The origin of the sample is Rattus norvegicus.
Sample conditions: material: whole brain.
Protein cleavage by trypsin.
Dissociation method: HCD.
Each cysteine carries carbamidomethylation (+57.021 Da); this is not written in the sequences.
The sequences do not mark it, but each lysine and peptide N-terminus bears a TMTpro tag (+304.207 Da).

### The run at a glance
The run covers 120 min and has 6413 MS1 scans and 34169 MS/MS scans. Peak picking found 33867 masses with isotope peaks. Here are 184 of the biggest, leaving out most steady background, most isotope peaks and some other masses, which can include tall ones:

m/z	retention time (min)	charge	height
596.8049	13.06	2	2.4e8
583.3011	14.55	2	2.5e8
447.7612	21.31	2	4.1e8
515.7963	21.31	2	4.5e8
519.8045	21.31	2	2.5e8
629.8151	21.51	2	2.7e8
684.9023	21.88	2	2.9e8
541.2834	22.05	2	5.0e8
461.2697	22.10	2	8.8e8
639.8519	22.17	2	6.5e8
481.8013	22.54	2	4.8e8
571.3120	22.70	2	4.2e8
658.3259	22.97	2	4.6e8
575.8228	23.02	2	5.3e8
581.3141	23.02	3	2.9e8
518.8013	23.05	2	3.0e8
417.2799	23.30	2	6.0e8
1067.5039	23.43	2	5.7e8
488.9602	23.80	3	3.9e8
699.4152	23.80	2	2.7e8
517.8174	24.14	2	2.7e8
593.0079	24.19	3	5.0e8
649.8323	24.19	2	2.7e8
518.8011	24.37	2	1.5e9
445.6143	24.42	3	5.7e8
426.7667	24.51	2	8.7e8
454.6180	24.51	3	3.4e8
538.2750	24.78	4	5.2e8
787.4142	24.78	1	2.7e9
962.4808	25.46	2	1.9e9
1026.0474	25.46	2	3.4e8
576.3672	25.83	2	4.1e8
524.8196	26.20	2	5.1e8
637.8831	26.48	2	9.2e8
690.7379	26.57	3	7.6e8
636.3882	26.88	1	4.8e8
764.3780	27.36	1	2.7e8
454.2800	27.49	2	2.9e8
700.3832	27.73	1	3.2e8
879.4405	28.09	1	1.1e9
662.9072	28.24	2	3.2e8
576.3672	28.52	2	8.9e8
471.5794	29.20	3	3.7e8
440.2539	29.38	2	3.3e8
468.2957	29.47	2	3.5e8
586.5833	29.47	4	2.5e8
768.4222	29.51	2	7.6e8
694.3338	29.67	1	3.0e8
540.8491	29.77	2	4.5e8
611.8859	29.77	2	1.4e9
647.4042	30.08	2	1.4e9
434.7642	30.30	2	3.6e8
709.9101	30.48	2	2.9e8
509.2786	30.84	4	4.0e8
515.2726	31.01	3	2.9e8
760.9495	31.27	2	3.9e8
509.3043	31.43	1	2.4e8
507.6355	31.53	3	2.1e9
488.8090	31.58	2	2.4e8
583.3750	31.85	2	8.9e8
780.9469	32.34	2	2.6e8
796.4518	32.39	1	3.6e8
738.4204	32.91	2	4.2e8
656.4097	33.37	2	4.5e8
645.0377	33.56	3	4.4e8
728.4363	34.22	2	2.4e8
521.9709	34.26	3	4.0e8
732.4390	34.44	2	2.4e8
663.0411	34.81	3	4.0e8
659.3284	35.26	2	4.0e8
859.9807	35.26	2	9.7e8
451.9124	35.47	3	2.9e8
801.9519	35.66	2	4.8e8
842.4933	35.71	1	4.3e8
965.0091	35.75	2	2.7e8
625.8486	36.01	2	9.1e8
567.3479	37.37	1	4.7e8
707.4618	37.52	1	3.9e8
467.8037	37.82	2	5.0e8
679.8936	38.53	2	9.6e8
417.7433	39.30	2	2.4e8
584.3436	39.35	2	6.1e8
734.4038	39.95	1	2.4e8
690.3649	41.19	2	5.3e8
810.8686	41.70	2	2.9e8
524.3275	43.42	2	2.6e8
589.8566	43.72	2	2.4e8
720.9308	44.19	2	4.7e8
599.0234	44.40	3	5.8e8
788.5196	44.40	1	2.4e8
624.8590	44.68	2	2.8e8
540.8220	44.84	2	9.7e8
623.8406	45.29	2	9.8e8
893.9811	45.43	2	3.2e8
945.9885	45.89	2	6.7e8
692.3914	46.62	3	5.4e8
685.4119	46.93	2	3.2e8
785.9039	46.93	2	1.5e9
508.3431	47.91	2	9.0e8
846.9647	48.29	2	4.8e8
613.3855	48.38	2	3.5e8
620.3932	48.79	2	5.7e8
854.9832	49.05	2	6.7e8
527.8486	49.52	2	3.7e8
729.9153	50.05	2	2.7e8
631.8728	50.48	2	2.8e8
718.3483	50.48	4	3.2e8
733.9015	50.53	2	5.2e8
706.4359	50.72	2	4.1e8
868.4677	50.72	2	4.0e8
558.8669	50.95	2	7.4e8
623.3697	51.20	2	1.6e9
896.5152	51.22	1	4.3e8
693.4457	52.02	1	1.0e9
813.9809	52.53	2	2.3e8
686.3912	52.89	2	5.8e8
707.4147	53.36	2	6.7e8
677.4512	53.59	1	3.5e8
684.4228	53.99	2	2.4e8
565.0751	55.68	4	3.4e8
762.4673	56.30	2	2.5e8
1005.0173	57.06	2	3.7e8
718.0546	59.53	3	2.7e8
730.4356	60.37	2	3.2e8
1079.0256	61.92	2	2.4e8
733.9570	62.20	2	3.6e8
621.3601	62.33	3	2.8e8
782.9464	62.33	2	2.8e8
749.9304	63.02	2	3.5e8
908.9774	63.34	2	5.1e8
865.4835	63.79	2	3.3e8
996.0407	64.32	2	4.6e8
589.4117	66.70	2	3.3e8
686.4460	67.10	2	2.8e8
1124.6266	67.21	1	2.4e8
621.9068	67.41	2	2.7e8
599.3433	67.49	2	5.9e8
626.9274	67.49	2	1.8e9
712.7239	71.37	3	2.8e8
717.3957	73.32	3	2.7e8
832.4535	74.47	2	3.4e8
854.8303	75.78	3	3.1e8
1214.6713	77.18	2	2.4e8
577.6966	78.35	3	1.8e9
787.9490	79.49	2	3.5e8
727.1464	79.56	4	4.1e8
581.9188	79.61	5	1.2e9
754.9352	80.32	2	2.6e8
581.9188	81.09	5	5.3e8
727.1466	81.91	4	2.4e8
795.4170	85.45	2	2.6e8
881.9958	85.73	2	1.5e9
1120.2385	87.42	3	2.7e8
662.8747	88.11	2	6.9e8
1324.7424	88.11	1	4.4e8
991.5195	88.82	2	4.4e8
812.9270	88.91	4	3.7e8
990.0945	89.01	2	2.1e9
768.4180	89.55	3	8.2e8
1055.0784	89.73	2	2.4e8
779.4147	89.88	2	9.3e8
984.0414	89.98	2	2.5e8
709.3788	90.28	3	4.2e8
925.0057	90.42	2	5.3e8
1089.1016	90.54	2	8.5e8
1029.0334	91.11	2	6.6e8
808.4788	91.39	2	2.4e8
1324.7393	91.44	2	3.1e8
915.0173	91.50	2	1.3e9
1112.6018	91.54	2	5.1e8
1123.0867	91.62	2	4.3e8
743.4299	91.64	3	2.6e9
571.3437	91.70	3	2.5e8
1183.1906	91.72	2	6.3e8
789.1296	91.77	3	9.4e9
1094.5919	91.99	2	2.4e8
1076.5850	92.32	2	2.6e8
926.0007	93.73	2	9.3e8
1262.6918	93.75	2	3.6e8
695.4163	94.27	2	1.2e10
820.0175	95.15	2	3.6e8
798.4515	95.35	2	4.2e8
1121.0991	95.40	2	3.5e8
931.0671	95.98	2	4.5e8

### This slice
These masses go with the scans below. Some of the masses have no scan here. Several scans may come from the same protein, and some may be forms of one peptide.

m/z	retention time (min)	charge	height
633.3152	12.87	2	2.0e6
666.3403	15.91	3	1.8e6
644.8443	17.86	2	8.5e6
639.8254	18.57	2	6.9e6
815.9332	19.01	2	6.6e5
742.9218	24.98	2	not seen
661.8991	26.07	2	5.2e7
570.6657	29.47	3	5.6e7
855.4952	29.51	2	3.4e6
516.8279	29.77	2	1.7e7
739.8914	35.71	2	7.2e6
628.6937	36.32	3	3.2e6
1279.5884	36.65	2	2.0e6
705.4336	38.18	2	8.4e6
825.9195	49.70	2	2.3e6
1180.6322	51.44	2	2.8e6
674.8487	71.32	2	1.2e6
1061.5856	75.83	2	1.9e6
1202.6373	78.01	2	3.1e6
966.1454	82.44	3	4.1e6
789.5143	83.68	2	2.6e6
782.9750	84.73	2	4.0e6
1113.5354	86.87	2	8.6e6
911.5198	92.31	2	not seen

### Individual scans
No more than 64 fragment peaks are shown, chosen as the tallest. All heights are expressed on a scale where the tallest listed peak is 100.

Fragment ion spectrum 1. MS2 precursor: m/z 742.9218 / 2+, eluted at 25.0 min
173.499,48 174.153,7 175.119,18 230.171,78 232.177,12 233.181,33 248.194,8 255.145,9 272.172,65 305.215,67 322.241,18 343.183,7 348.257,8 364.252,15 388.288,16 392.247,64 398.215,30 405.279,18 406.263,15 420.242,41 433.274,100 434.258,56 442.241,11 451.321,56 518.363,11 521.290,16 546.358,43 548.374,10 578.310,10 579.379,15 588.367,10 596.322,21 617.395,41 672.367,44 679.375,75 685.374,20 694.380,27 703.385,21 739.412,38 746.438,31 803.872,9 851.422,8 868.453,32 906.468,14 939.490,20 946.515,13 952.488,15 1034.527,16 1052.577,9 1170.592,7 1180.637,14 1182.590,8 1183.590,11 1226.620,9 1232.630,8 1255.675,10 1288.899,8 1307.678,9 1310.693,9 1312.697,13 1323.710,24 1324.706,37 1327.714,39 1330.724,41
Candidate: QLAECQK
Confidence in the match: very high, 99%
Source protein: Trafficking protein particle complex subunit 10 (Trappc10, F1MAQ4)
Fragment assignments:
| m/z | ion |
|---|---|
| 305.22 | whole tag |
| 405.28 | a1+ |
| 433.27 | b1+ |
| 451.32 | y1+ |
| 518.36 | a2+ |
| 546.36 | b2+ |
| 579.38 | y2+ |
| 617.40 | b3+ |
| 739.41 | y3+ |
| 746.44 | b4+ |
| 851.42 | y4-NH3+ |
| 868.45 | y4+ |
| 906.47 | b5+ |
| 939.49 | y5+ |
| 1034.53 | b6+ |
| 1052.58 | y6+ |

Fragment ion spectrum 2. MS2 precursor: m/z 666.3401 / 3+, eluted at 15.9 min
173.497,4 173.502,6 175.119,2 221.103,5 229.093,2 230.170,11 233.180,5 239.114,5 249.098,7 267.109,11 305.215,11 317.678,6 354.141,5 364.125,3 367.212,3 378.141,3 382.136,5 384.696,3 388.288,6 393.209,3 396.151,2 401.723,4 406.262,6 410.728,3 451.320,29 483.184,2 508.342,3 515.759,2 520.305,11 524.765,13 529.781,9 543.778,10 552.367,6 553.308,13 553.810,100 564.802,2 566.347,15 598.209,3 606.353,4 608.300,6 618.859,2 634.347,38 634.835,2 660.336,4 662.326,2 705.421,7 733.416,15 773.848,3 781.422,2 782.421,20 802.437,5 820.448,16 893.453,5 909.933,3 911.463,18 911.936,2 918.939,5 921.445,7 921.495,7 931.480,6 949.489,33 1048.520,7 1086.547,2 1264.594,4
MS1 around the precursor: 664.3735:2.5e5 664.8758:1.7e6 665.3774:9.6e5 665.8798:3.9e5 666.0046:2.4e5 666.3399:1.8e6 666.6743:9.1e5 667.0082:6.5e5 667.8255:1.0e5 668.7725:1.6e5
Candidate: TNNVSEHEDTDK
Confidence in the match: very high, 99%
Source protein: Coatomer subunit beta (Copb1, P23514)
Fragment assignments:
| m/z | ion |
|---|---|
| 229.09 | internal NN |
| 239.11 | internal EH-CO |
| 249.10 | internal EH-H2O |
| 267.11 | internal EH |
| 305.22 | whole tag |
| 354.14 | internal SEH |
| 364.13 | internal HED-H2O |
| 378.14 | internal EHE-H2O |
| 382.14 | internal HED |
| 396.15 | internal EHE |
| 406.26 | b1+ |
| 451.32 | y1+ |
| 483.18 | internal SEHE |
| 515.76 | y6-H2O++ |
| 520.31 | b2+ |
| 524.77 | y6++ |
| 543.78 | b7++ |
| 566.35 | y2+ |
| 606.35 | a3+ |
| 608.30 | b8++ |
| 634.35 | b3+ |
| 660.34 | precursor-H2O+++ |
| 705.42 | a4+ |
| 733.42 | b4+ |
| 773.85 | b11++ |
| 782.42 | y4+ |
| 802.44 | b5-H2O+ |
| 820.45 | b5+ |
| 893.45 | y5-H2O+ |
| 911.46 | y5+ |
| 921.50 | a6+ |
| 931.48 | b6-H2O+ |
| 949.49 | b6+ |
| 1048.52 | y6+ |
| 1086.55 | b7+ |
| 1264.59 | y8+ |

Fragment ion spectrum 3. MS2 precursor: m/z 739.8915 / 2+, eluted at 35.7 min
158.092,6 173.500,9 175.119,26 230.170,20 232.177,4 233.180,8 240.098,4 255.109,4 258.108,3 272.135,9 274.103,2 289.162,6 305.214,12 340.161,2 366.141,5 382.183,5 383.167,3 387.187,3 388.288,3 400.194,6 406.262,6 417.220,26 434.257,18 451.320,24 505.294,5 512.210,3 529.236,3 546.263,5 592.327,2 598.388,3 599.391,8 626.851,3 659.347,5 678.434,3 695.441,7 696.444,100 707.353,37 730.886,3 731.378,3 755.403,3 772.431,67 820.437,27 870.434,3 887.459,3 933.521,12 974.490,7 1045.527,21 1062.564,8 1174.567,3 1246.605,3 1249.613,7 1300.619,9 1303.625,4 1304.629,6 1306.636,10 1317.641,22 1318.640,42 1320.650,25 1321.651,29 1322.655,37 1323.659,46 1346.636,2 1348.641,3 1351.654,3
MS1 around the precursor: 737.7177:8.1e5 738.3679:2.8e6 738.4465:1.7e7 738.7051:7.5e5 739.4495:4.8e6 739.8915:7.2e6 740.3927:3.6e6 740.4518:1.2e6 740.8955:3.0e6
Candidate: EASDLLEQNR
Confidence in the match: very high, 99%
Source protein: Myosin phosphatase Rho interacting protein (Mprip, A0A0G2JUR5)
Fragment assignments:
| m/z | ion |
|---|---|
| 158.09 | y1-NH3+ |
| 175.12 | y1+ |
| 272.14 | y2-NH3+ |
| 274.10 | internal ASD |
| 289.16 | y2+ |
| 305.21 | whole tag |
| 387.19 | internal ASDL |
| 400.19 | y3-NH3+ |
| 406.26 | a1+ |
| 417.22 | y3+ |
| 434.26 | b1+ |
| 505.29 | b2+ |
| 529.24 | y4-NH3+ |
| 546.26 | y4+ |
| 592.33 | b3+ |
| 659.35 | y5+ |
| 707.35 | b4+ |
| 730.89 | precursor-H2O++ |
| 731.38 | precursor-NH3++ |
| 755.40 | y6-NH3+ |
| 772.43 | y6+ |
| 820.44 | b5+ |
| 870.43 | y7-NH3+ |
| 887.46 | y7+ |
| 933.52 | b6+ |
| 974.49 | y8+ |
| 1045.53 | y9+ |
| 1062.56 | b7+ |

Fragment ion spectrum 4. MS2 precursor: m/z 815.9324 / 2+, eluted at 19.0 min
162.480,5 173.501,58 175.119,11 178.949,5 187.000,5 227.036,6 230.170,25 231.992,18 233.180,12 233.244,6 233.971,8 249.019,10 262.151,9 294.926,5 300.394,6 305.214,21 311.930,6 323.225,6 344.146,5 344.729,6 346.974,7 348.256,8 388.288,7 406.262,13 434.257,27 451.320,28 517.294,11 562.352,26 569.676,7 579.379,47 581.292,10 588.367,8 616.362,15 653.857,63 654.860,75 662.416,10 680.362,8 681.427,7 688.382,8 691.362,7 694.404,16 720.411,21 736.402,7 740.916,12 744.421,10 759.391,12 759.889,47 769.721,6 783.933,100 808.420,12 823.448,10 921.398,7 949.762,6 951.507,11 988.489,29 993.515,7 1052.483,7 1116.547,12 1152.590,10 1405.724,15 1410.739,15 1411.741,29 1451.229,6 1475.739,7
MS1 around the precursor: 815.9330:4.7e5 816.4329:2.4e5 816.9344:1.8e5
Candidate: EM[Oxidation]VQEDQK
Confidence in the match: very high, 99%
Source protein: Golgi associated, gamma adaptin ear containing, ARF binding protein 1 (Gga1, A0A8I6GLY6)
Fragment assignments:
| m/z | ion |
|---|---|
| 305.21 | whole tag |
| 406.26 | a1+ |
| 434.26 | b1+ |
| 451.32 | y1+ |
| 517.29 | b2-CH4SO+ |
| 562.35 | y2-NH3+ |
| 579.38 | y2+ |
| 581.29 | b2+ |
| 616.36 | b3-CH4SO+ |
| 680.36 | b3+ |
| 694.40 | y3+ |
| 744.42 | b4-CH4SO+ |
| 783.93 | precursor-CH4SO++ |
| 808.42 | b4+ |
| 823.45 | y4+ |
| 951.51 | y5+ |
| 988.49 | b6-CH4SO+ |
| 1052.48 | b6+ |
| 1116.55 | b7-CH4SO+ |

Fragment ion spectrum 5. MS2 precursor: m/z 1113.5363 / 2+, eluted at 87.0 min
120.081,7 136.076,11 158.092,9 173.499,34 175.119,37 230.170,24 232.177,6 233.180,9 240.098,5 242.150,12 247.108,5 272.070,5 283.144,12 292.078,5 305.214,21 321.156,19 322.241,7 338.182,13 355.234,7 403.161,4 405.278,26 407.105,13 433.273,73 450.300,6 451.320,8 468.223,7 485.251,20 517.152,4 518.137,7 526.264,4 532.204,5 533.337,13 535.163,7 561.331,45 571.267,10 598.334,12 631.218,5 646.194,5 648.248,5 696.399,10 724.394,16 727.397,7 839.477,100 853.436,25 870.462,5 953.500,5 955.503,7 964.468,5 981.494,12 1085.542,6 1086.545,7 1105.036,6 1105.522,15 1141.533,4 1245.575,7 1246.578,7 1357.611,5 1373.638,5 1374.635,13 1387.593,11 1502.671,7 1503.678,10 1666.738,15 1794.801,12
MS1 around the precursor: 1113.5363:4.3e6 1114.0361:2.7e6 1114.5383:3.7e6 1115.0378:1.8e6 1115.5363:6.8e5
Candidate: QQYEQCMDLQLFYR
Confidence in the match: very high, 99%
Source protein: Spectrin alpha chain, non-erythrocytic 1 (Sptan1, P16086)
Fragment assignments:
| m/z | ion |
|---|---|
| 120.08 | imm F |
| 136.08 | imm Y |
| 158.09 | y1-NH3+ |
| 175.12 | y1+ |
| 242.15 | internal LQ |
| 292.08 | internal CM |
| 305.21 | whole tag |
| 321.16 | y2-NH3+ |
| 338.18 | y2+ |
| 355.23 | internal LQL |
| 405.28 | a1+ |
| 407.11 | internal CMD |
| 433.27 | b1+ |
| 468.22 | y3-NH3+ |
| 485.25 | y3+ |
| 533.34 | a2+ |
| 535.16 | internal QCMD |
| 561.33 | b2+ |
| 598.33 | y4+ |
| 696.40 | a3+ |
| 724.39 | b3+ |
| 839.48 | y6+ |
| 853.44 | b4+ |
| 953.50 | a5+ |
| 964.47 | b5-NH3+ |
| 981.49 | b5+ |
| 1085.54 | y8+ |
| 1086.55 | y8+ isotope |
| 1141.53 | b6+ |
| 1245.58 | y9+ |
| 1246.58 | y9+ isotope |
| 1373.64 | y10+ |
| 1387.59 | b8+ |
| 1502.67 | y11+ |
| 1503.68 | y11+ isotope |

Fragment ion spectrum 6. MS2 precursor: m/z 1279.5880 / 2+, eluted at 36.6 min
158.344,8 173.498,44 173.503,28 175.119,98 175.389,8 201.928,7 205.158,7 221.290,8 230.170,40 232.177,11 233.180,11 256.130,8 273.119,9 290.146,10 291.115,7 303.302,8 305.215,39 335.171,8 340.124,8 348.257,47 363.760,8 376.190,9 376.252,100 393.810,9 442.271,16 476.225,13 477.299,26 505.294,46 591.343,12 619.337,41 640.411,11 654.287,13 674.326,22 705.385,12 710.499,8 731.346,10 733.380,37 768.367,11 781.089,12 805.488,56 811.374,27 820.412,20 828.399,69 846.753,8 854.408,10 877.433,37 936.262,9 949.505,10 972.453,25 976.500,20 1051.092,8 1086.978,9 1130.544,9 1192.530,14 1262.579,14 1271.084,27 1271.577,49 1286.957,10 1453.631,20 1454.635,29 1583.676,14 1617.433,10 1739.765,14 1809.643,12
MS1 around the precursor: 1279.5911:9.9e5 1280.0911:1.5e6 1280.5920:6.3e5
Candidate: AENNSGVESSSGYGSPGPTWDR
Confidence in the match: very high, 99%
Source protein: ATP-dependent RNA helicase A (Dhx9, A0A8I6ABZ7)
Fragment assignments:
| m/z | ion |
|---|---|
| 175.12 | y1+ |
| 256.13 | internal GPT |
| 273.12 | y2-NH3+ |
| 290.15 | y2+ |
| 305.22 | whole tag |
| 348.26 | a1+ |
| 376.25 | b1+ |
| 476.23 | y3+ |
| 477.30 | a2+ |
| 505.29 | b2+ |
| 591.34 | a3+ |
| 619.34 | b3+ |
| 654.29 | internal PGPTWD |
| 674.33 | y5+ |
| 705.39 | a4+ |
| 731.35 | y6+ |
| 733.38 | b4+ |
| 811.37 | y7-NH3+ |
| 820.41 | b5+ |
| 828.40 | y7+ |
| 877.43 | b6+ |
| 972.45 | y9+ |
| 976.50 | b7+ |
| 1192.53 | y11+ |
| 1262.58 | b10-NH3+ |
| 1271.08 | precursor-NH3++ |
| 1271.58 | precursor-NH3++ isotope |
| 1453.63 | y14+ |
| 1454.64 | y14+ isotope |

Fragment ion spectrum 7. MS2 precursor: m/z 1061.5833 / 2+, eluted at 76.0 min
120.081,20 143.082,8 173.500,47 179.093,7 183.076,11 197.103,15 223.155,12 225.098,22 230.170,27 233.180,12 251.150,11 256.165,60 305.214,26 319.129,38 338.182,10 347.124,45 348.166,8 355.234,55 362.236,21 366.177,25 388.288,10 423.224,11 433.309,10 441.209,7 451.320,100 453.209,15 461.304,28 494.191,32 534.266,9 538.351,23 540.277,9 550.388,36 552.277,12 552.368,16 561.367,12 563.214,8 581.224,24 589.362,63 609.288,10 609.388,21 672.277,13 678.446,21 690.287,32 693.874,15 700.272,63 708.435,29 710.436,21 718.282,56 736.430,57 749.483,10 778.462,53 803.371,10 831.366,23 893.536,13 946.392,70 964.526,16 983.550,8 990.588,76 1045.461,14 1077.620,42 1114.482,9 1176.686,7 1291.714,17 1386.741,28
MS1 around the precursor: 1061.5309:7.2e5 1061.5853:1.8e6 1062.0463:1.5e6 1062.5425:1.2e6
Candidate: GVQFPPLDGEPETK
Confidence in the match: very high, 99%
Source protein: TOM1-like protein 1 (Tom1l1, F1LM81)
Fragment assignments:
| m/z | ion |
|---|---|
| 120.08 | imm F |
| 305.21 | whole tag |
| 362.24 | b1+ |
| 423.22 | internal PPLD |
| 433.31 | a2+ |
| 451.32 | y1+ |
| 461.30 | b2+ |
| 540.28 | y7++ |
| 552.37 | y2+ |
| 561.37 | a3+ |
| 589.36 | b3+ |
| 609.29 | internal PPLDGE |
| 693.87 | y10++ |
| 708.44 | a4+ |
| 736.43 | b4+ |
| 778.46 | y4+ |
| 964.53 | y6+ |
| 1386.74 | y10+ |

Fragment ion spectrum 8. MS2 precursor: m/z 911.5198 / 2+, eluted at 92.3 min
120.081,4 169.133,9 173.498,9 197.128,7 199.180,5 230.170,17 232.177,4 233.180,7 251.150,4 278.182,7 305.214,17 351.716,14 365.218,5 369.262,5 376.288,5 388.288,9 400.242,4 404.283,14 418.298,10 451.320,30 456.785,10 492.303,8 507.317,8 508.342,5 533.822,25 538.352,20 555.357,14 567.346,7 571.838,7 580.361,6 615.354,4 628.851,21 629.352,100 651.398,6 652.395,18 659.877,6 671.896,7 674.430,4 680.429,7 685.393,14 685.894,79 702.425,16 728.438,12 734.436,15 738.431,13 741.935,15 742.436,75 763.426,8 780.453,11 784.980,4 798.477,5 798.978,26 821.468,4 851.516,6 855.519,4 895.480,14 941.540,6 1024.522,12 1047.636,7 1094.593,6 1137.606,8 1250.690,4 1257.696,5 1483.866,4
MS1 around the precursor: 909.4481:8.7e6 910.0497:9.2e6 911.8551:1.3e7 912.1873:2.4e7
Candidate: VYLFNFPEGK
Confidence in the match: high, 90%
Source protein: Semaphorin-7A (Sema7a, A6J4Y5)
Fragment assignments:
| m/z | ion |
|---|---|
| 120.08 | imm F |
| 305.21 | whole tag |
| 376.29 | a1+ |
| 404.28 | b1+ |
| 451.32 | y1+ |
| 508.34 | y2+ |
| 567.35 | b2+ |
| 680.43 | b3+ |
| 734.44 | y4+ |
| 941.54 | b5+ |
Likely interfering peptide: KFEEDLLLLEDQNSK (3+), giving y2+ 538.35, y3+ 652.40, y4+ 780.45, y5+ 895.48, y6+ 1024.52, y7+ 1137.61, y8+ 1250.69, b5+ 1257.70, b7+ 1483.87

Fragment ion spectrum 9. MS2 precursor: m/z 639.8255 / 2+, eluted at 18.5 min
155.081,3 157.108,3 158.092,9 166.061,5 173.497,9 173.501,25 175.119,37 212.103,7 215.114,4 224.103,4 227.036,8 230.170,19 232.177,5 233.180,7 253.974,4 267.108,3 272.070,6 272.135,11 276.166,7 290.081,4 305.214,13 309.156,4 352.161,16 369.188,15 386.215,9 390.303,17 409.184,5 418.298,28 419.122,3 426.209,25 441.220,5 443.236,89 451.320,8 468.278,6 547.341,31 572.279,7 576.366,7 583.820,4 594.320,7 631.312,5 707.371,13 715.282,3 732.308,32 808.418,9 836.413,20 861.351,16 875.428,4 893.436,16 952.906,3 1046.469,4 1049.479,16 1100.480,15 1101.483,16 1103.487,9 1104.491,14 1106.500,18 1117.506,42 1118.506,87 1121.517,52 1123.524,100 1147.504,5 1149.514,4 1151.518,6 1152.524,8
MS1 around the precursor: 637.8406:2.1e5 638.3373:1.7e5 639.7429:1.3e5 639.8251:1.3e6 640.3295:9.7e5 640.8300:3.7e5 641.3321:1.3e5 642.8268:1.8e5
Candidate: IECEGPNR
Confidence in the match: very high, 99%
Source protein: Phospholipid-transporting ATPase (Atp8a2, A0A8I5ZQP3)
Fragment assignments:
| m/z | ion |
|---|---|
| 157.11 | y1-H2O+ |
| 158.09 | y1-NH3+ |
| 175.12 | y1+ |
| 272.14 | y2-NH3+ |
| 305.21 | whole tag |
| 369.19 | y3-NH3+ |
| 386.22 | y3+ |
| 390.30 | a1+ |
| 418.30 | b1+ |
| 419.12 | internal ECE |
| 426.21 | y4-NH3+ |
| 443.24 | y4+ |
| 547.34 | b2+ |
| 572.28 | y5+ |
| 631.31 | precursor-NH3++ |
| 707.37 | b3+ |
| 715.28 | y6-NH3+ |
| 732.31 | y6+ |
| 808.42 | a4+ |
| 836.41 | b4+ |
| 861.35 | y7+ |
| 875.43 | b5-H2O+ |
| 893.44 | b5+ |

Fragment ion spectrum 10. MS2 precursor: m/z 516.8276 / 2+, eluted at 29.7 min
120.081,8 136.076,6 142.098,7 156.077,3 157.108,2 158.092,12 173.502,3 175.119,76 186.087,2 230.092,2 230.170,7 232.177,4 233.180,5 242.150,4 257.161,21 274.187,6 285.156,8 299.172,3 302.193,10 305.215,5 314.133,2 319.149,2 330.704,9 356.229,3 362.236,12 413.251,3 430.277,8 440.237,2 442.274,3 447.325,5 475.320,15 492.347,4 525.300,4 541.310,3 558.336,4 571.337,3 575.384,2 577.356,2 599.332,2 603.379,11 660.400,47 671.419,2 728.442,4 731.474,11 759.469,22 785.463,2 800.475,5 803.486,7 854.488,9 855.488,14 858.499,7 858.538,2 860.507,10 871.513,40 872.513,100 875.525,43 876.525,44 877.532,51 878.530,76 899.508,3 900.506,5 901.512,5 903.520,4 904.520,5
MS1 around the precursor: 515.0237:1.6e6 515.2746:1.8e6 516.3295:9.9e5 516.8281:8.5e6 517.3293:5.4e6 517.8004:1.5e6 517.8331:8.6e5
Candidate: GIQGVVR
Confidence in the match: low, 50%
Alternative assignments: GLQGVVR (low, 50%)
Source protein: EFR3 homolog A (Efr3a, A0ABK0LXL3)
Fragment assignments (first sequence):
| m/z | ion |
|---|---|
| 157.11 | y1-H2O+ |
| 158.09 | y1-NH3+ |
| 175.12 | y1+ |
| 257.16 | y2-NH3+ |
| 274.19 | y2+ |
| 285.16 | internal QGV |
| 299.17 | internal IQG |
| 305.22 | whole tag |
| 356.23 | y3-NH3+ |
| 362.24 | b1+ |
| 413.25 | y4-NH3+ |
| 430.28 | y4+ |
| 447.33 | a2+ |
| 475.32 | b2+ |
| 541.31 | y5-NH3+ |
| 558.34 | y5+ |
| 575.38 | a3+ |
| 603.38 | b3+ |
| 660.40 | b4+ |
| 671.42 | y6+ |
| 731.47 | a5+ |
| 759.47 | b5+ |
| 858.54 | b6+ |

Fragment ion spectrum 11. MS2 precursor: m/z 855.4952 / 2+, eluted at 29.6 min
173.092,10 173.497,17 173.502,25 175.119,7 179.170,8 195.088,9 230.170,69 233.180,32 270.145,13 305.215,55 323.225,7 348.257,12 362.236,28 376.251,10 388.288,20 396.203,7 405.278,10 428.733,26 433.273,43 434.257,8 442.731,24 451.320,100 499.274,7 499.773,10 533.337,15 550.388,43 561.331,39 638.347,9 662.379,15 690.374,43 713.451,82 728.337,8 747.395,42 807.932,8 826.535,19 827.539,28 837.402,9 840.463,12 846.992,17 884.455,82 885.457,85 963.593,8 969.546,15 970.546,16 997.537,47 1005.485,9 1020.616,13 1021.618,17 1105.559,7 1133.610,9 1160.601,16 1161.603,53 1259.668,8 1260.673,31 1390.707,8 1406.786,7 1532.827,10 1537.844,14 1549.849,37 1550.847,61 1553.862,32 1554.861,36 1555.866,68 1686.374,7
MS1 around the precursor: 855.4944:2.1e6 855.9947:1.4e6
Candidate: GAQEGHIYVK
Confidence in the match: very high, 99%
Source protein: Opalin (Opalin, A0ABK0LHC2)
Fragment assignments:
| m/z | ion |
|---|---|
| 195.09 | internal GH |
| 305.22 | whole tag |
| 362.24 | b1+ |
| 405.28 | a2+ |
| 433.27 | b2+ |
| 442.73 | b6++ |
| 451.32 | y1+ |
| 499.27 | b7++ |
| 533.34 | a3+ |
| 550.39 | y2+ |
| 561.33 | b3+ |
| 662.38 | a4+ |
| 690.37 | b4+ |
| 713.45 | y3+ |
| 747.40 | b5+ |
| 826.54 | y4+ |
| 884.46 | b6+ |
| 885.46 | b6+ isotope |
| 963.59 | y5+ |
| 969.55 | a7+ |
| 970.55 | a7+ isotope |
| 997.54 | b7+ |
| 1020.62 | y6+ |
| 1021.62 | y6+ isotope |
| 1160.60 | b8+ |
| 1259.67 | b9+ |

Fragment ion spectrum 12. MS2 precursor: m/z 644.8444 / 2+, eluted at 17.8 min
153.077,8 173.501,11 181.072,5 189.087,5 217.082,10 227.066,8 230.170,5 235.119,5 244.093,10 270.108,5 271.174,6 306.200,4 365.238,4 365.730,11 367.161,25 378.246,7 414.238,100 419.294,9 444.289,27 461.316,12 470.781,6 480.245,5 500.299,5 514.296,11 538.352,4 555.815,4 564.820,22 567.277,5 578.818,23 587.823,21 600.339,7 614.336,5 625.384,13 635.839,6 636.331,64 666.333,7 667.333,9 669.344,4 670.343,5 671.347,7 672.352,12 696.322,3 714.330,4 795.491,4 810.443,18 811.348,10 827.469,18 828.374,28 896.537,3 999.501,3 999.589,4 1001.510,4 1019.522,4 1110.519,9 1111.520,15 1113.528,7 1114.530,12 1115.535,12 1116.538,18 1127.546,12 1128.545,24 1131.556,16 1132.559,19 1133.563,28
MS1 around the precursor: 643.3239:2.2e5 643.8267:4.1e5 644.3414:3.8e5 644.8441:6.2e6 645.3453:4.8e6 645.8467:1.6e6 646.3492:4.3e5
Candidate: RPPGDISEN
Confidence in the match: very high, 98%
Source protein: Transcription factor A, mitochondrial (Tfam, Q91ZW1)
Fragment assignments:
| m/z | ion |
|---|---|
| 244.09 | y2-H2O+ |
| 270.11 | internal PGD |
| 367.16 | internal PPGD |
| 414.24 | b5++ |
| 461.32 | b1+ |
| 470.78 | b6++ |
| 480.25 | internal PPGDI |
| 514.30 | b7++ |
| 567.28 | internal PPGDIS |
| 578.82 | b8++ |
| 635.84 | precursor-H2O++ |
| 636.33 | precursor-NH3++ |
| 810.44 | b5-NH3+ |
| 811.35 | y8-NH3+ |
| 827.47 | b5+ |
| 828.37 | y8+ |

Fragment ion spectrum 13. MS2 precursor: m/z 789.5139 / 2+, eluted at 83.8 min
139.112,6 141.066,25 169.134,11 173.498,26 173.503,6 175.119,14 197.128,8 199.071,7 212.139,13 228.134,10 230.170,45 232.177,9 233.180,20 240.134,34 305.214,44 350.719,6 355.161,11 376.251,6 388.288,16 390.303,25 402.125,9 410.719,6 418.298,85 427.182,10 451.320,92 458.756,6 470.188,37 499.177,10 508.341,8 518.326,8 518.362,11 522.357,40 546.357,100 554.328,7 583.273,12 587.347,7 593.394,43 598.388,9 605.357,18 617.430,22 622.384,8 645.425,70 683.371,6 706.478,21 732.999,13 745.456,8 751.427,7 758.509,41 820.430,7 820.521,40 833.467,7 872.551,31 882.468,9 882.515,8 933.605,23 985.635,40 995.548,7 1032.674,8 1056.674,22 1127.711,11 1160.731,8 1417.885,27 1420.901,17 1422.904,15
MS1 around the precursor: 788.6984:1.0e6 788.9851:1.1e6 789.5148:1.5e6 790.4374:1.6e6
Candidate: LQVINLAAK
Confidence in the match: very high, 99%
Source protein: AP-3 complex subunit beta (Ap3b2, A0ABK0LE23)
Fragment assignments:
| m/z | ion |
|---|---|
| 228.13 | internal QV |
| 305.21 | whole tag |
| 390.30 | a1+ |
| 418.30 | b1+ |
| 451.32 | y1+ |
| 518.36 | a2+ |
| 522.36 | y2+ |
| 546.36 | b2+ |
| 593.39 | y3+ |
| 617.43 | a3+ |
| 645.43 | b3+ |
| 706.48 | y4+ |
| 758.51 | b4+ |
| 820.52 | y5+ |
| 872.55 | b5+ |
| 933.61 | y6+ |
| 985.64 | b6+ |
| 1032.67 | y7+ |
| 1056.67 | b7+ |
| 1127.71 | b8+ |
| 1160.73 | y8+ |

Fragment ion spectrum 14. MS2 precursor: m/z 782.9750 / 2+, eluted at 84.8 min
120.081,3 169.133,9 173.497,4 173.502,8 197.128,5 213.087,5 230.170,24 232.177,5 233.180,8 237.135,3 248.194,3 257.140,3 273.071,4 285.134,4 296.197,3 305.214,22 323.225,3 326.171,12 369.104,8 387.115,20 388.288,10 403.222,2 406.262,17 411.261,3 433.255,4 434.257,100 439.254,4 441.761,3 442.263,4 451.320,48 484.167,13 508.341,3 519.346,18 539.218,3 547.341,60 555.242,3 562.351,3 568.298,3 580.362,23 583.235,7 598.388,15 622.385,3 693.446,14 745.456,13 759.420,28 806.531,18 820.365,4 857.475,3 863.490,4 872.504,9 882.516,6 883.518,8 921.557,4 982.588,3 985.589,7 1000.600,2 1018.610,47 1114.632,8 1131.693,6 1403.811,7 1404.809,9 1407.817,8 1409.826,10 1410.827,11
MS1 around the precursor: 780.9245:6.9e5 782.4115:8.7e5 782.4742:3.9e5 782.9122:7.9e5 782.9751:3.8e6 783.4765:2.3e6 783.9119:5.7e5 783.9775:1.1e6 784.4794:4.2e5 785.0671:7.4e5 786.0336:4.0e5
Candidate: EIPDLLEK
Confidence in the match: very high, 99%
Source protein: Receptor tyrosine-protein kinase erbB-4 (Erbb4, Q62956) (or a close relative)
Fragment assignments:
| m/z | ion |
|---|---|
| 213.09 | internal PD |
| 305.21 | whole tag |
| 326.17 | internal IPD |
| 406.26 | a1+ |
| 434.26 | b1+ |
| 439.25 | internal IPDL |
| 451.32 | y1+ |
| 519.35 | a2+ |
| 547.34 | b2+ |
| 562.35 | y2-H2O+ |
| 568.30 | internal PDLLE |
| 580.36 | y2+ |
| 693.45 | y3+ |
| 759.42 | b4+ |
| 806.53 | y4+ |
| 872.50 | b5+ |
| 921.56 | y5+ |
| 985.59 | b6+ |
| 1000.60 | y6-H2O+ |
| 1018.61 | y6+ |
| 1114.63 | b7+ |
| 1131.69 | y7+ |

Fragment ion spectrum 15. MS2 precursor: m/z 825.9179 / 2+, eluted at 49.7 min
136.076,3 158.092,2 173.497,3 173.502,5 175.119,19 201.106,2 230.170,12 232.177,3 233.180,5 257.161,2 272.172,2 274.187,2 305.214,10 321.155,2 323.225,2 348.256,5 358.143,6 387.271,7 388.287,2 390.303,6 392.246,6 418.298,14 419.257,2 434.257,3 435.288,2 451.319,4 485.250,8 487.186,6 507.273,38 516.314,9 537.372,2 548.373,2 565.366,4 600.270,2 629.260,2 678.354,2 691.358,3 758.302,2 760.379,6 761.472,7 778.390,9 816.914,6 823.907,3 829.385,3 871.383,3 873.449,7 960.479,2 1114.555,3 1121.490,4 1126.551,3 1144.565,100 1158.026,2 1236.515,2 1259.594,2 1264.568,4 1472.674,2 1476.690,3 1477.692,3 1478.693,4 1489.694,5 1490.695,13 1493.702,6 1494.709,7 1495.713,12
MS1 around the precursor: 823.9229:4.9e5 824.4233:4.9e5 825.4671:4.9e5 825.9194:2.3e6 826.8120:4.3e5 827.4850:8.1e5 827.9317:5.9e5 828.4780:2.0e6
Candidate: SDPSSPMEEIVR
Confidence in the match: very high, 99%
Source protein: Voltage-gated potassium channel subunit beta-3 (Kcnab3, Q63494)
Fragment assignments:
| m/z | ion |
|---|---|
| 158.09 | y1-NH3+ |
| 175.12 | y1+ |
| 257.16 | y2-NH3+ |
| 274.19 | y2+ |
| 305.21 | whole tag |
| 358.14 | internal PME |
| 387.27 | y3+ |
| 392.25 | b1+ |
| 487.19 | internal PMEE |
| 507.27 | b2+ |
| 516.31 | y4+ |
| 600.27 | internal PMEEI |
| 629.26 | internal PSSPME |
| 691.36 | b4+ |
| 760.38 | b5-H2O+ |
| 778.39 | b5+ |
| 816.91 | precursor-H2O++ |
| 873.45 | y7+ |
| 960.48 | y8+ |
| 1126.55 | y10-H2O+ |
| 1144.57 | y10+ |
| 1259.59 | y11+ |
| 1264.57 | b9+ |

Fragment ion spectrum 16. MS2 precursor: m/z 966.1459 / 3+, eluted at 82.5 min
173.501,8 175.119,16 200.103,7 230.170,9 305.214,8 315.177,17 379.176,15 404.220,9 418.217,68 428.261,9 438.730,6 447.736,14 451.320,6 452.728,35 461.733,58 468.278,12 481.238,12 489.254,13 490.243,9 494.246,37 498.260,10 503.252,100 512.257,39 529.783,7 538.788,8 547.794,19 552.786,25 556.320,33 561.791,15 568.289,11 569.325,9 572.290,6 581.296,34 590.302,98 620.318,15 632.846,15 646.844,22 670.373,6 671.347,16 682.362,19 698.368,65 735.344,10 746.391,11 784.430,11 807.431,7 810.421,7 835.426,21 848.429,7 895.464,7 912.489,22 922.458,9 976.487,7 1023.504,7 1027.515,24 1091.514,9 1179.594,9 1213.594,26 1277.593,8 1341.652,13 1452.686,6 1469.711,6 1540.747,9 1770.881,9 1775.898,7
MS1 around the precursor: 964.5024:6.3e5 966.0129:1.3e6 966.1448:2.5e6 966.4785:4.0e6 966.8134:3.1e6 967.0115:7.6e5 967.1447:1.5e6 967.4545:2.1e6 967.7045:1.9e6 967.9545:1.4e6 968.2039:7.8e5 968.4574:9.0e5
Candidate: YTEHSTVGLAQQWDQLDQLGM[Oxidation]R
Confidence in the match: very high, 99%
Source protein: Spectrin alpha chain, non-erythrocytic 1 (Sptan1, P16086)
Fragment assignments:
| m/z | ion |
|---|---|
| 175.12 | y1+ |
| 200.10 | internal AQ |
| 305.21 | whole tag |
| 315.18 | y3-CH4SO+ |
| 379.18 | y3+ |
| 418.22 | b4++ |
| 428.26 | y4-CH4SO+ |
| 452.73 | b5-H2O++ |
| 461.73 | b5++ |
| 468.28 | b1+ |
| 503.25 | b6-H2O++ |
| 512.26 | b6++ |
| 552.79 | b7-H2O++ |
| 556.32 | y5-CH4SO+ |
| 561.79 | b7++ |
| 569.33 | b2+ |
| 581.30 | b8-H2O++ |
| 590.30 | b8++ |
| 620.32 | y5+ |
| 646.84 | b9++ |
| 670.37 | a3+ |
| 671.35 | y6-CH4SO+ |
| 682.36 | b10++ |
| 698.37 | b3+ |
| 735.34 | y6+ |
| 746.39 | b11++ |
| 784.43 | y7-CH4SO+ |
| 807.43 | a4+ |
| 810.42 | b12++ |
| 835.43 | b4+ |
| 848.43 | y7+ |
| 912.49 | y8-CH4SO+ |
| 922.46 | b5+ |
| 976.49 | y8+ |
| 1023.50 | b6+ |
| 1027.52 | y9-CH4SO+ |
| 1091.51 | y9+ |
| 1179.59 | b8+ |
| 1213.59 | y10-CH4SO+ |
| 1277.59 | y10+ |
| 1341.65 | y11-CH4SO+ |
| 1469.71 | y12-CH4SO+ |
| 1540.75 | y13-CH4SO+ |

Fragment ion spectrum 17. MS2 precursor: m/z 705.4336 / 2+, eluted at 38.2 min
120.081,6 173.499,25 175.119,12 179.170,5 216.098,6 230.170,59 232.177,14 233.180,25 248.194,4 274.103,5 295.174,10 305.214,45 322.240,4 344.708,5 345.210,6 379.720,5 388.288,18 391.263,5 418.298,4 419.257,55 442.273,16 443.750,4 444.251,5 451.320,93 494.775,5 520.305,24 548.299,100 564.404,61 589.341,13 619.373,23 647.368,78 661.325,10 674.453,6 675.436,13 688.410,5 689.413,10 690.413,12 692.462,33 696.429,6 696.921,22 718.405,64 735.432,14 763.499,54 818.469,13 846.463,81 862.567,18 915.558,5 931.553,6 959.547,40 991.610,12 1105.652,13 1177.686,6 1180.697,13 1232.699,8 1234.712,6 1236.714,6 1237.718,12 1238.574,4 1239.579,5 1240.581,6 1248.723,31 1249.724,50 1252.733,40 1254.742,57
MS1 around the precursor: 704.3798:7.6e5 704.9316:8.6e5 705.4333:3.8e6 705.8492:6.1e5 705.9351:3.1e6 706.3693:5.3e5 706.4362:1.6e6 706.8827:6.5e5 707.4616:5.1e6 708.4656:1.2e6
Candidate: NEVAQLK
Confidence in the match: very high, 99%
Source protein: Cyclic AMP-dependent transcription factor ATF-2 (Atf2, Q00969)
Fragment assignments:
| m/z | ion |
|---|---|
| 305.21 | whole tag |
| 391.26 | a1+ |
| 419.26 | b1+ |
| 451.32 | y1+ |
| 520.31 | a2+ |
| 548.30 | b2+ |
| 564.40 | y2+ |
| 619.37 | a3+ |
| 647.37 | b3+ |
| 674.45 | y3-H2O+ |
| 675.44 | y3-NH3+ |
| 690.41 | a4+ |
| 692.46 | y3+ |
| 696.43 | precursor-H2O++ |
| 696.92 | precursor-NH3++ |
| 718.41 | b4+ |
| 763.50 | y4+ |
| 818.47 | a5+ |
| 846.46 | b5+ |
| 862.57 | y5+ |
| 931.55 | a6+ |
| 959.55 | b6+ |
| 991.61 | y6+ |

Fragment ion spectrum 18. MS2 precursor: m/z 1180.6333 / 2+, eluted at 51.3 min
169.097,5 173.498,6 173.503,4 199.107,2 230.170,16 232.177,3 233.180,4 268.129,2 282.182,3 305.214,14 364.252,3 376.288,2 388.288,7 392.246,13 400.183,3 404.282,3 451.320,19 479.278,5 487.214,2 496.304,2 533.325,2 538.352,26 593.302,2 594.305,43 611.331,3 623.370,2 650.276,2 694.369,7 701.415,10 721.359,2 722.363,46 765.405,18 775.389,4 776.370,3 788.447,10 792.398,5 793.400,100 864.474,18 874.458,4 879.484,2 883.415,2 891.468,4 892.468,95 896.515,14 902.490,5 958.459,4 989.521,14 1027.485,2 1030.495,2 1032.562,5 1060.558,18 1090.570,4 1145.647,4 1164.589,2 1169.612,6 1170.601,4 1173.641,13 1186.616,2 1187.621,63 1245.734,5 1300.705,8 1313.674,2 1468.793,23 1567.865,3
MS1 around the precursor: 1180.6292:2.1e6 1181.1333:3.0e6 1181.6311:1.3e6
Candidate: SSDQAVPAIPTSNSYSK
Confidence in the match: very high, 99%
Source protein: Serine/threonine-protein kinase MARK2 (Mark2, O08679)
Fragment assignments:
| m/z | ion |
|---|---|
| 169.10 | internal PA |
| 199.11 | internal PT |
| 282.18 | internal PAI |
| 305.21 | whole tag |
| 364.25 | a1+ |
| 392.25 | b1+ |
| 400.18 | internal PTSN |
| 451.32 | y1+ |
| 479.28 | b2+ |
| 487.21 | internal PTSNS |
| 538.35 | y2+ |
| 594.31 | b3+ |
| 650.28 | internal PTSNSY |
| 694.37 | a4+ |
| 701.42 | y3+ |
| 722.36 | b4+ |
| 765.41 | a5+ |
| 775.39 | b5-H2O+ |
| 776.37 | b5-NH3+ |
| 788.45 | y4+ |
| 793.40 | b5+ |
| 864.47 | a6+ |
| 874.46 | b6-H2O+ |
| 892.47 | b6+ |
| 902.49 | y5+ |
| 989.52 | b7+ |
| 1032.56 | a8+ |
| 1060.56 | b8+ |
| 1090.57 | y7+ |
| 1145.65 | a9+ |
| 1169.61 | y8-H2O+ |
| 1170.60 | y8-NH3+ |
| 1173.64 | b9+ |
| 1187.62 | y8+ |
| 1300.71 | y9+ |
| 1468.79 | y11+ |
| 1567.87 | y12+ |

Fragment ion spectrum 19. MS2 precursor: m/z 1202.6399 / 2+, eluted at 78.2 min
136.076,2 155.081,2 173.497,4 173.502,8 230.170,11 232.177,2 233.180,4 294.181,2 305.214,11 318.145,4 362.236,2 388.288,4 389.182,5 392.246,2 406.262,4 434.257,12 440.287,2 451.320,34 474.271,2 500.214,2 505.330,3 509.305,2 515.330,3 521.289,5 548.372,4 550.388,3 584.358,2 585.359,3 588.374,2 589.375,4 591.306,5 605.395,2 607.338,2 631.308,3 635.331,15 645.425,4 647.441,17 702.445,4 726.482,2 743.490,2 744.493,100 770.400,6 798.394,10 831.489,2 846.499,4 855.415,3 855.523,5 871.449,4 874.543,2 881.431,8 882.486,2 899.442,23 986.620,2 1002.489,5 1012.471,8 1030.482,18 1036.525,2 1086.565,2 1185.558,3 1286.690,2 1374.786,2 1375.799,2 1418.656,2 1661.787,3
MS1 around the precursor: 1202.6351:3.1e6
Candidate: ESNYTMPGYALEPPVK
Confidence in the match: very high, 99%
Source protein: Deaminated glutathione amidase (Nit1, Q7TQ94)
Fragment assignments:
| m/z | ion |
|---|---|
| 136.08 | imm Y |
| 155.08 | internal PG |
| 294.18 | internal PPV |
| 305.21 | whole tag |
| 318.15 | internal PGY |
| 389.18 | internal PGYA |
| 406.26 | a1+ |
| 434.26 | b1+ |
| 451.32 | y1+ |
| 521.29 | b2+ |
| 550.39 | y2+ |
| 607.34 | a3+ |
| 631.31 | internal PGYALE |
| 635.33 | b3+ |
| 647.44 | y3+ |
| 726.48 | y4-H2O+ |
| 744.49 | y4+ |
| 770.40 | a4+ |
| 798.39 | b4+ |
| 855.52 | y5-H2O+ |
| 871.45 | a5+ |
| 881.43 | b5-H2O+ |
| 899.44 | b5+ |
| 986.62 | y6+ |
| 1002.49 | a6+ |
| 1012.47 | b6-H2O+ |
| 1030.48 | b6+ |
| 1374.79 | y10+ |
| 1375.80 | y10+ isotope |
| 1418.66 | b10+ |

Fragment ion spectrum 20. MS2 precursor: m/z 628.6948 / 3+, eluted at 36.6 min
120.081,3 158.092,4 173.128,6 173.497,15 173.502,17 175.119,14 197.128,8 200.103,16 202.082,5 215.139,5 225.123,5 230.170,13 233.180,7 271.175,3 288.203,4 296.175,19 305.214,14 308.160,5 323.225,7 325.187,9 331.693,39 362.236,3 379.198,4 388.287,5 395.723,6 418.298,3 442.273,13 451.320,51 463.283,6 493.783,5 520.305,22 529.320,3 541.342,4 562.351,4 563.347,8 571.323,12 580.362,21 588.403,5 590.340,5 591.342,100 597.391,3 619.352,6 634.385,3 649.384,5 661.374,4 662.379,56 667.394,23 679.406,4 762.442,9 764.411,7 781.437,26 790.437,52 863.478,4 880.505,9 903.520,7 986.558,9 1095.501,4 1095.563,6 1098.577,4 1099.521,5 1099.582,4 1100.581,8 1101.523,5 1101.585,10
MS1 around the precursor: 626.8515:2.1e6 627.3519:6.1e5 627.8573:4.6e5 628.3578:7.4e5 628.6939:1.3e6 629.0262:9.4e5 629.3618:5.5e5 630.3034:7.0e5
Candidate: GTGAAQLTVNSEK
Confidence in the match: very high, 99%
Source protein: AP-3 complex subunit beta (Ap3b2, A0ABK0LE23)
Fragment assignments:
| m/z | ion |
|---|---|
| 197.13 | internal LT-H2O |
| 200.10 | internal AQ |
| 202.08 | internal NS |
| 215.14 | internal LT |
| 305.21 | whole tag |
| 362.24 | b1+ |
| 451.32 | y1+ |
| 463.28 | b2+ |
| 520.31 | b3+ |
| 562.35 | y2-H2O+ |
| 563.35 | a4+ |
| 580.36 | y2+ |
| 591.34 | b4+ |
| 634.39 | a5+ |
| 649.38 | y3-H2O+ |
| 662.38 | b5+ |
| 667.39 | y3+ |
| 762.44 | a6+ |
| 764.41 | y4-NH3+ |
| 781.44 | y4+ |
| 790.44 | b6+ |
| 863.48 | y5-NH3+ |
| 880.51 | y5+ |
| 903.52 | b7+ |
| 986.56 | b8-H2O+ |

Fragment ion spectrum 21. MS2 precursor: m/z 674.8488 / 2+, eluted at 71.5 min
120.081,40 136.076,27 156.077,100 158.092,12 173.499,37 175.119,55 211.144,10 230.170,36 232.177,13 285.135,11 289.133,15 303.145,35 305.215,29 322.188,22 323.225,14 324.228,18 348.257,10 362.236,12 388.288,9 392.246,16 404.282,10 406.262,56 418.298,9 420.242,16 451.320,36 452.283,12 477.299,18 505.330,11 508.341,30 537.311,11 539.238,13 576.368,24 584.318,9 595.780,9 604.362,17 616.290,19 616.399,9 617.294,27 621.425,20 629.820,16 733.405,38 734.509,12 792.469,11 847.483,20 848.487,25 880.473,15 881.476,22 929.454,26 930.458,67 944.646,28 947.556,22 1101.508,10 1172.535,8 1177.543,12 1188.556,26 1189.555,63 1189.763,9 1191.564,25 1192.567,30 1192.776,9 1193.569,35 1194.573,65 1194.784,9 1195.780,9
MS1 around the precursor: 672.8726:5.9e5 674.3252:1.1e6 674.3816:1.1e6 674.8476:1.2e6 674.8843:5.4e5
Candidate: DLAEFYMR
Confidence in the match: very high, 98%
Source protein: Trafficking protein particle complex subunit 10 (Trappc10, F1MAQ4)
Fragment assignments:
| m/z | ion |
|---|---|
| 120.08 | imm F |
| 136.08 | imm Y |
| 158.09 | y1-NH3+ |
| 175.12 | y1+ |
| 289.13 | y2-NH3+ |
| 305.22 | whole tag |
| 392.25 | a1+ |
| 420.24 | b1+ |
| 505.33 | a2+ |
| 576.37 | a3+ |
| 604.36 | b3+ |
| 616.29 | y4+ |
| 733.41 | b4+ |
| 880.47 | b5+ |
| 929.45 | y7+ |

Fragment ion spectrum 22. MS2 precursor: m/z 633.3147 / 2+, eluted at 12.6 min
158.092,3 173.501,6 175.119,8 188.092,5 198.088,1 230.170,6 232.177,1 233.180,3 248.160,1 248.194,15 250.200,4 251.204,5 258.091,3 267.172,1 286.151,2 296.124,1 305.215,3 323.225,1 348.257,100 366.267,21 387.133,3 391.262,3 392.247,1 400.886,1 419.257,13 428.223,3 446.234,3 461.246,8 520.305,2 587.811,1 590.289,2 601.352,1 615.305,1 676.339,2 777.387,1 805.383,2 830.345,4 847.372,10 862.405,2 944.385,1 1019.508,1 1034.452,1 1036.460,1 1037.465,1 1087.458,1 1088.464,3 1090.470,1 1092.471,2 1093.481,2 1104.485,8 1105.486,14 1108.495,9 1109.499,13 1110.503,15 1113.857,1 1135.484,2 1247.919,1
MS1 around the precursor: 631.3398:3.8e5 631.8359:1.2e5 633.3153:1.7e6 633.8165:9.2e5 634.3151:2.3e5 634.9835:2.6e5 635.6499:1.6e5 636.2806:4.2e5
Candidate: NPCEGTGAR
Confidence in the match: moderate, 75%
Source protein: Succinate dehydrogenase assembly factor 1, mitochondrial (Sdhaf1, B0K036), if the peptide is right
Fragment assignments:
| m/z | ion |
|---|---|
| 158.09 | y1-NH3+ |
| 175.12 | y1+ |
| 286.15 | y3-NH3+ |
| 305.22 | whole tag |
| 391.26 | a1+ |
| 419.26 | b1+ |
| 461.25 | y5+ |
| 590.29 | y6+ |
| 676.34 | b3+ |
| 777.39 | a4+ |
| 805.38 | b4+ |
| 830.35 | y8-NH3+ |
| 847.37 | y8+ |
| 862.41 | b5+ |

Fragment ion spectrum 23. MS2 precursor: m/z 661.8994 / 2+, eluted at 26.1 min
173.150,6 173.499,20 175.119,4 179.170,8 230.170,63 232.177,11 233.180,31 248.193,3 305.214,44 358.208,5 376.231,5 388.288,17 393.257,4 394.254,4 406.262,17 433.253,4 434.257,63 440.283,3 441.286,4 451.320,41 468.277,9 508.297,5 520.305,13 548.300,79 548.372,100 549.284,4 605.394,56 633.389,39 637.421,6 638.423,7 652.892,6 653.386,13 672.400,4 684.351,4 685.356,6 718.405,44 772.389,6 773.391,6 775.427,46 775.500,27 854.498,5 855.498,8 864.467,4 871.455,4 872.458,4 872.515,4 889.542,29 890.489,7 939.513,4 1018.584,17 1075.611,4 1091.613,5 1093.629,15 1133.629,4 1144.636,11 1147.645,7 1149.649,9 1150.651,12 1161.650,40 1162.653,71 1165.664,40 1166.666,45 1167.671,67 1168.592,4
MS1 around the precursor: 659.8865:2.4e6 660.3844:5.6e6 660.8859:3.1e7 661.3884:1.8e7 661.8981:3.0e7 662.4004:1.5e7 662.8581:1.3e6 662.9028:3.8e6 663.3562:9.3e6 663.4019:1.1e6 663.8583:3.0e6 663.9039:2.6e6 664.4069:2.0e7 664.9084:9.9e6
Candidate: ENLGGPK
Confidence in the match: high, 95%
Source protein: Transmembrane protein 100 (Tmem100, Q569C0)
Fragment assignments:
| m/z | ion |
|---|---|
| 305.21 | whole tag |
| 406.26 | a1+ |
| 434.26 | b1+ |
| 451.32 | y1+ |
| 520.31 | a2+ |
| 548.30 | b2+ |
| 548.37 | y2+ |
| 605.39 | y3+ |
| 633.39 | a3+ |
| 652.89 | precursor-H2O++ |
| 653.39 | precursor-NH3++ |
| 718.41 | b4+ |
| 775.43 | b5+ |
| 775.50 | y5+ |
| 872.52 | y6-NH3+ |
| 889.54 | y6+ |

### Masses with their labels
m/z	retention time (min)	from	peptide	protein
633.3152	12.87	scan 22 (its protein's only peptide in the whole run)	NPCEGTGAR (uncertain)	Sdhaf1, if the peptide is right (rests on one peptide)
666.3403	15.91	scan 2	TNNVSEHEDTDK	Copb1
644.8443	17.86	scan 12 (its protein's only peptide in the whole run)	RPPGDISEN	Tfam (rests on one peptide)
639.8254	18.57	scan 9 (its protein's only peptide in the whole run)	IECEGPNR	Atp8a2 (rests on one peptide)
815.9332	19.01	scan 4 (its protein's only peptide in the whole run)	EM[Oxidation]VQEDQK	Gga1 (rests on one peptide)
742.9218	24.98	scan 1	QLAECQK	Trappc10
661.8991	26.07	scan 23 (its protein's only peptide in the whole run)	ENLGGPK	Tmem100 (rests on one peptide)
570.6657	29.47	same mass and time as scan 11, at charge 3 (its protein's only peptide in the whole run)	GAQEGHIYVK	Opalin (rests on one peptide)
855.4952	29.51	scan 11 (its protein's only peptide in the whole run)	GAQEGHIYVK	Opalin (rests on one peptide)
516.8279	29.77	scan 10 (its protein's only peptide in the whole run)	GIQGVVR (I or L uncertain)	Efr3a (rests on one peptide)
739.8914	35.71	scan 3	EASDLLEQNR	Mprip
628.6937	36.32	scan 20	GTGAAQLTVNSEK	Ap3b2
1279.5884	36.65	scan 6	AENNSGVESSSGYGSPGPTWDR	Dhx9
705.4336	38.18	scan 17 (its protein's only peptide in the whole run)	NEVAQLK	Atf2 (rests on one peptide)
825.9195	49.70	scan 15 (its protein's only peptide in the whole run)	SDPSSPMEEIVR	Kcnab3 (rests on one peptide)
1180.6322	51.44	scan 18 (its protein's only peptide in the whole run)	SSDQAVPAIPTSNSYSK	Mark2 (rests on one peptide)
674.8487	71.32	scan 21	DLAEFYMR	Trappc10
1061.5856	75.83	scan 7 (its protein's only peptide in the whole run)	GVQFPPLDGEPETK	Tom1l1 (rests on one peptide)
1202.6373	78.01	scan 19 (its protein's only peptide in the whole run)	ESNYTMPGYALEPPVK	Nit1 (rests on one peptide)
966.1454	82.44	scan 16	YTEHSTVGLAQQWDQLDQLGM[Oxidation]R	Sptan1
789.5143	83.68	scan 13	LQVINLAAK	Ap3b2
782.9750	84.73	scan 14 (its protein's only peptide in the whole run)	EIPDLLEK	Erbb4 (or a close relative) (rests on one peptide)
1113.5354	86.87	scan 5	QQYEQCMDLQLFYR	Sptan1
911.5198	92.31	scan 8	VYLFNFPEGK	Sema7a

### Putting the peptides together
- Scans 1 and 21: 2 peptides of Trafficking protein particle complex subunit 10 (Trappc10, F1MAQ4). These scans cover residues 484-491 and 524-530 of its 1259 residues.
- Scans 5 and 16: 2 peptides of Spectrin alpha chain, non-erythrocytic 1 (Sptan1, P16086). These scans cover residues 461-474 and 2282-2303 of its 2472 residues.
- Scans 13 and 20: 2 peptides of AP-3 complex subunit beta (Ap3b2, A0ABK0LE23). These scans cover residues 582-590 and 1096-1108 of its 1125 residues.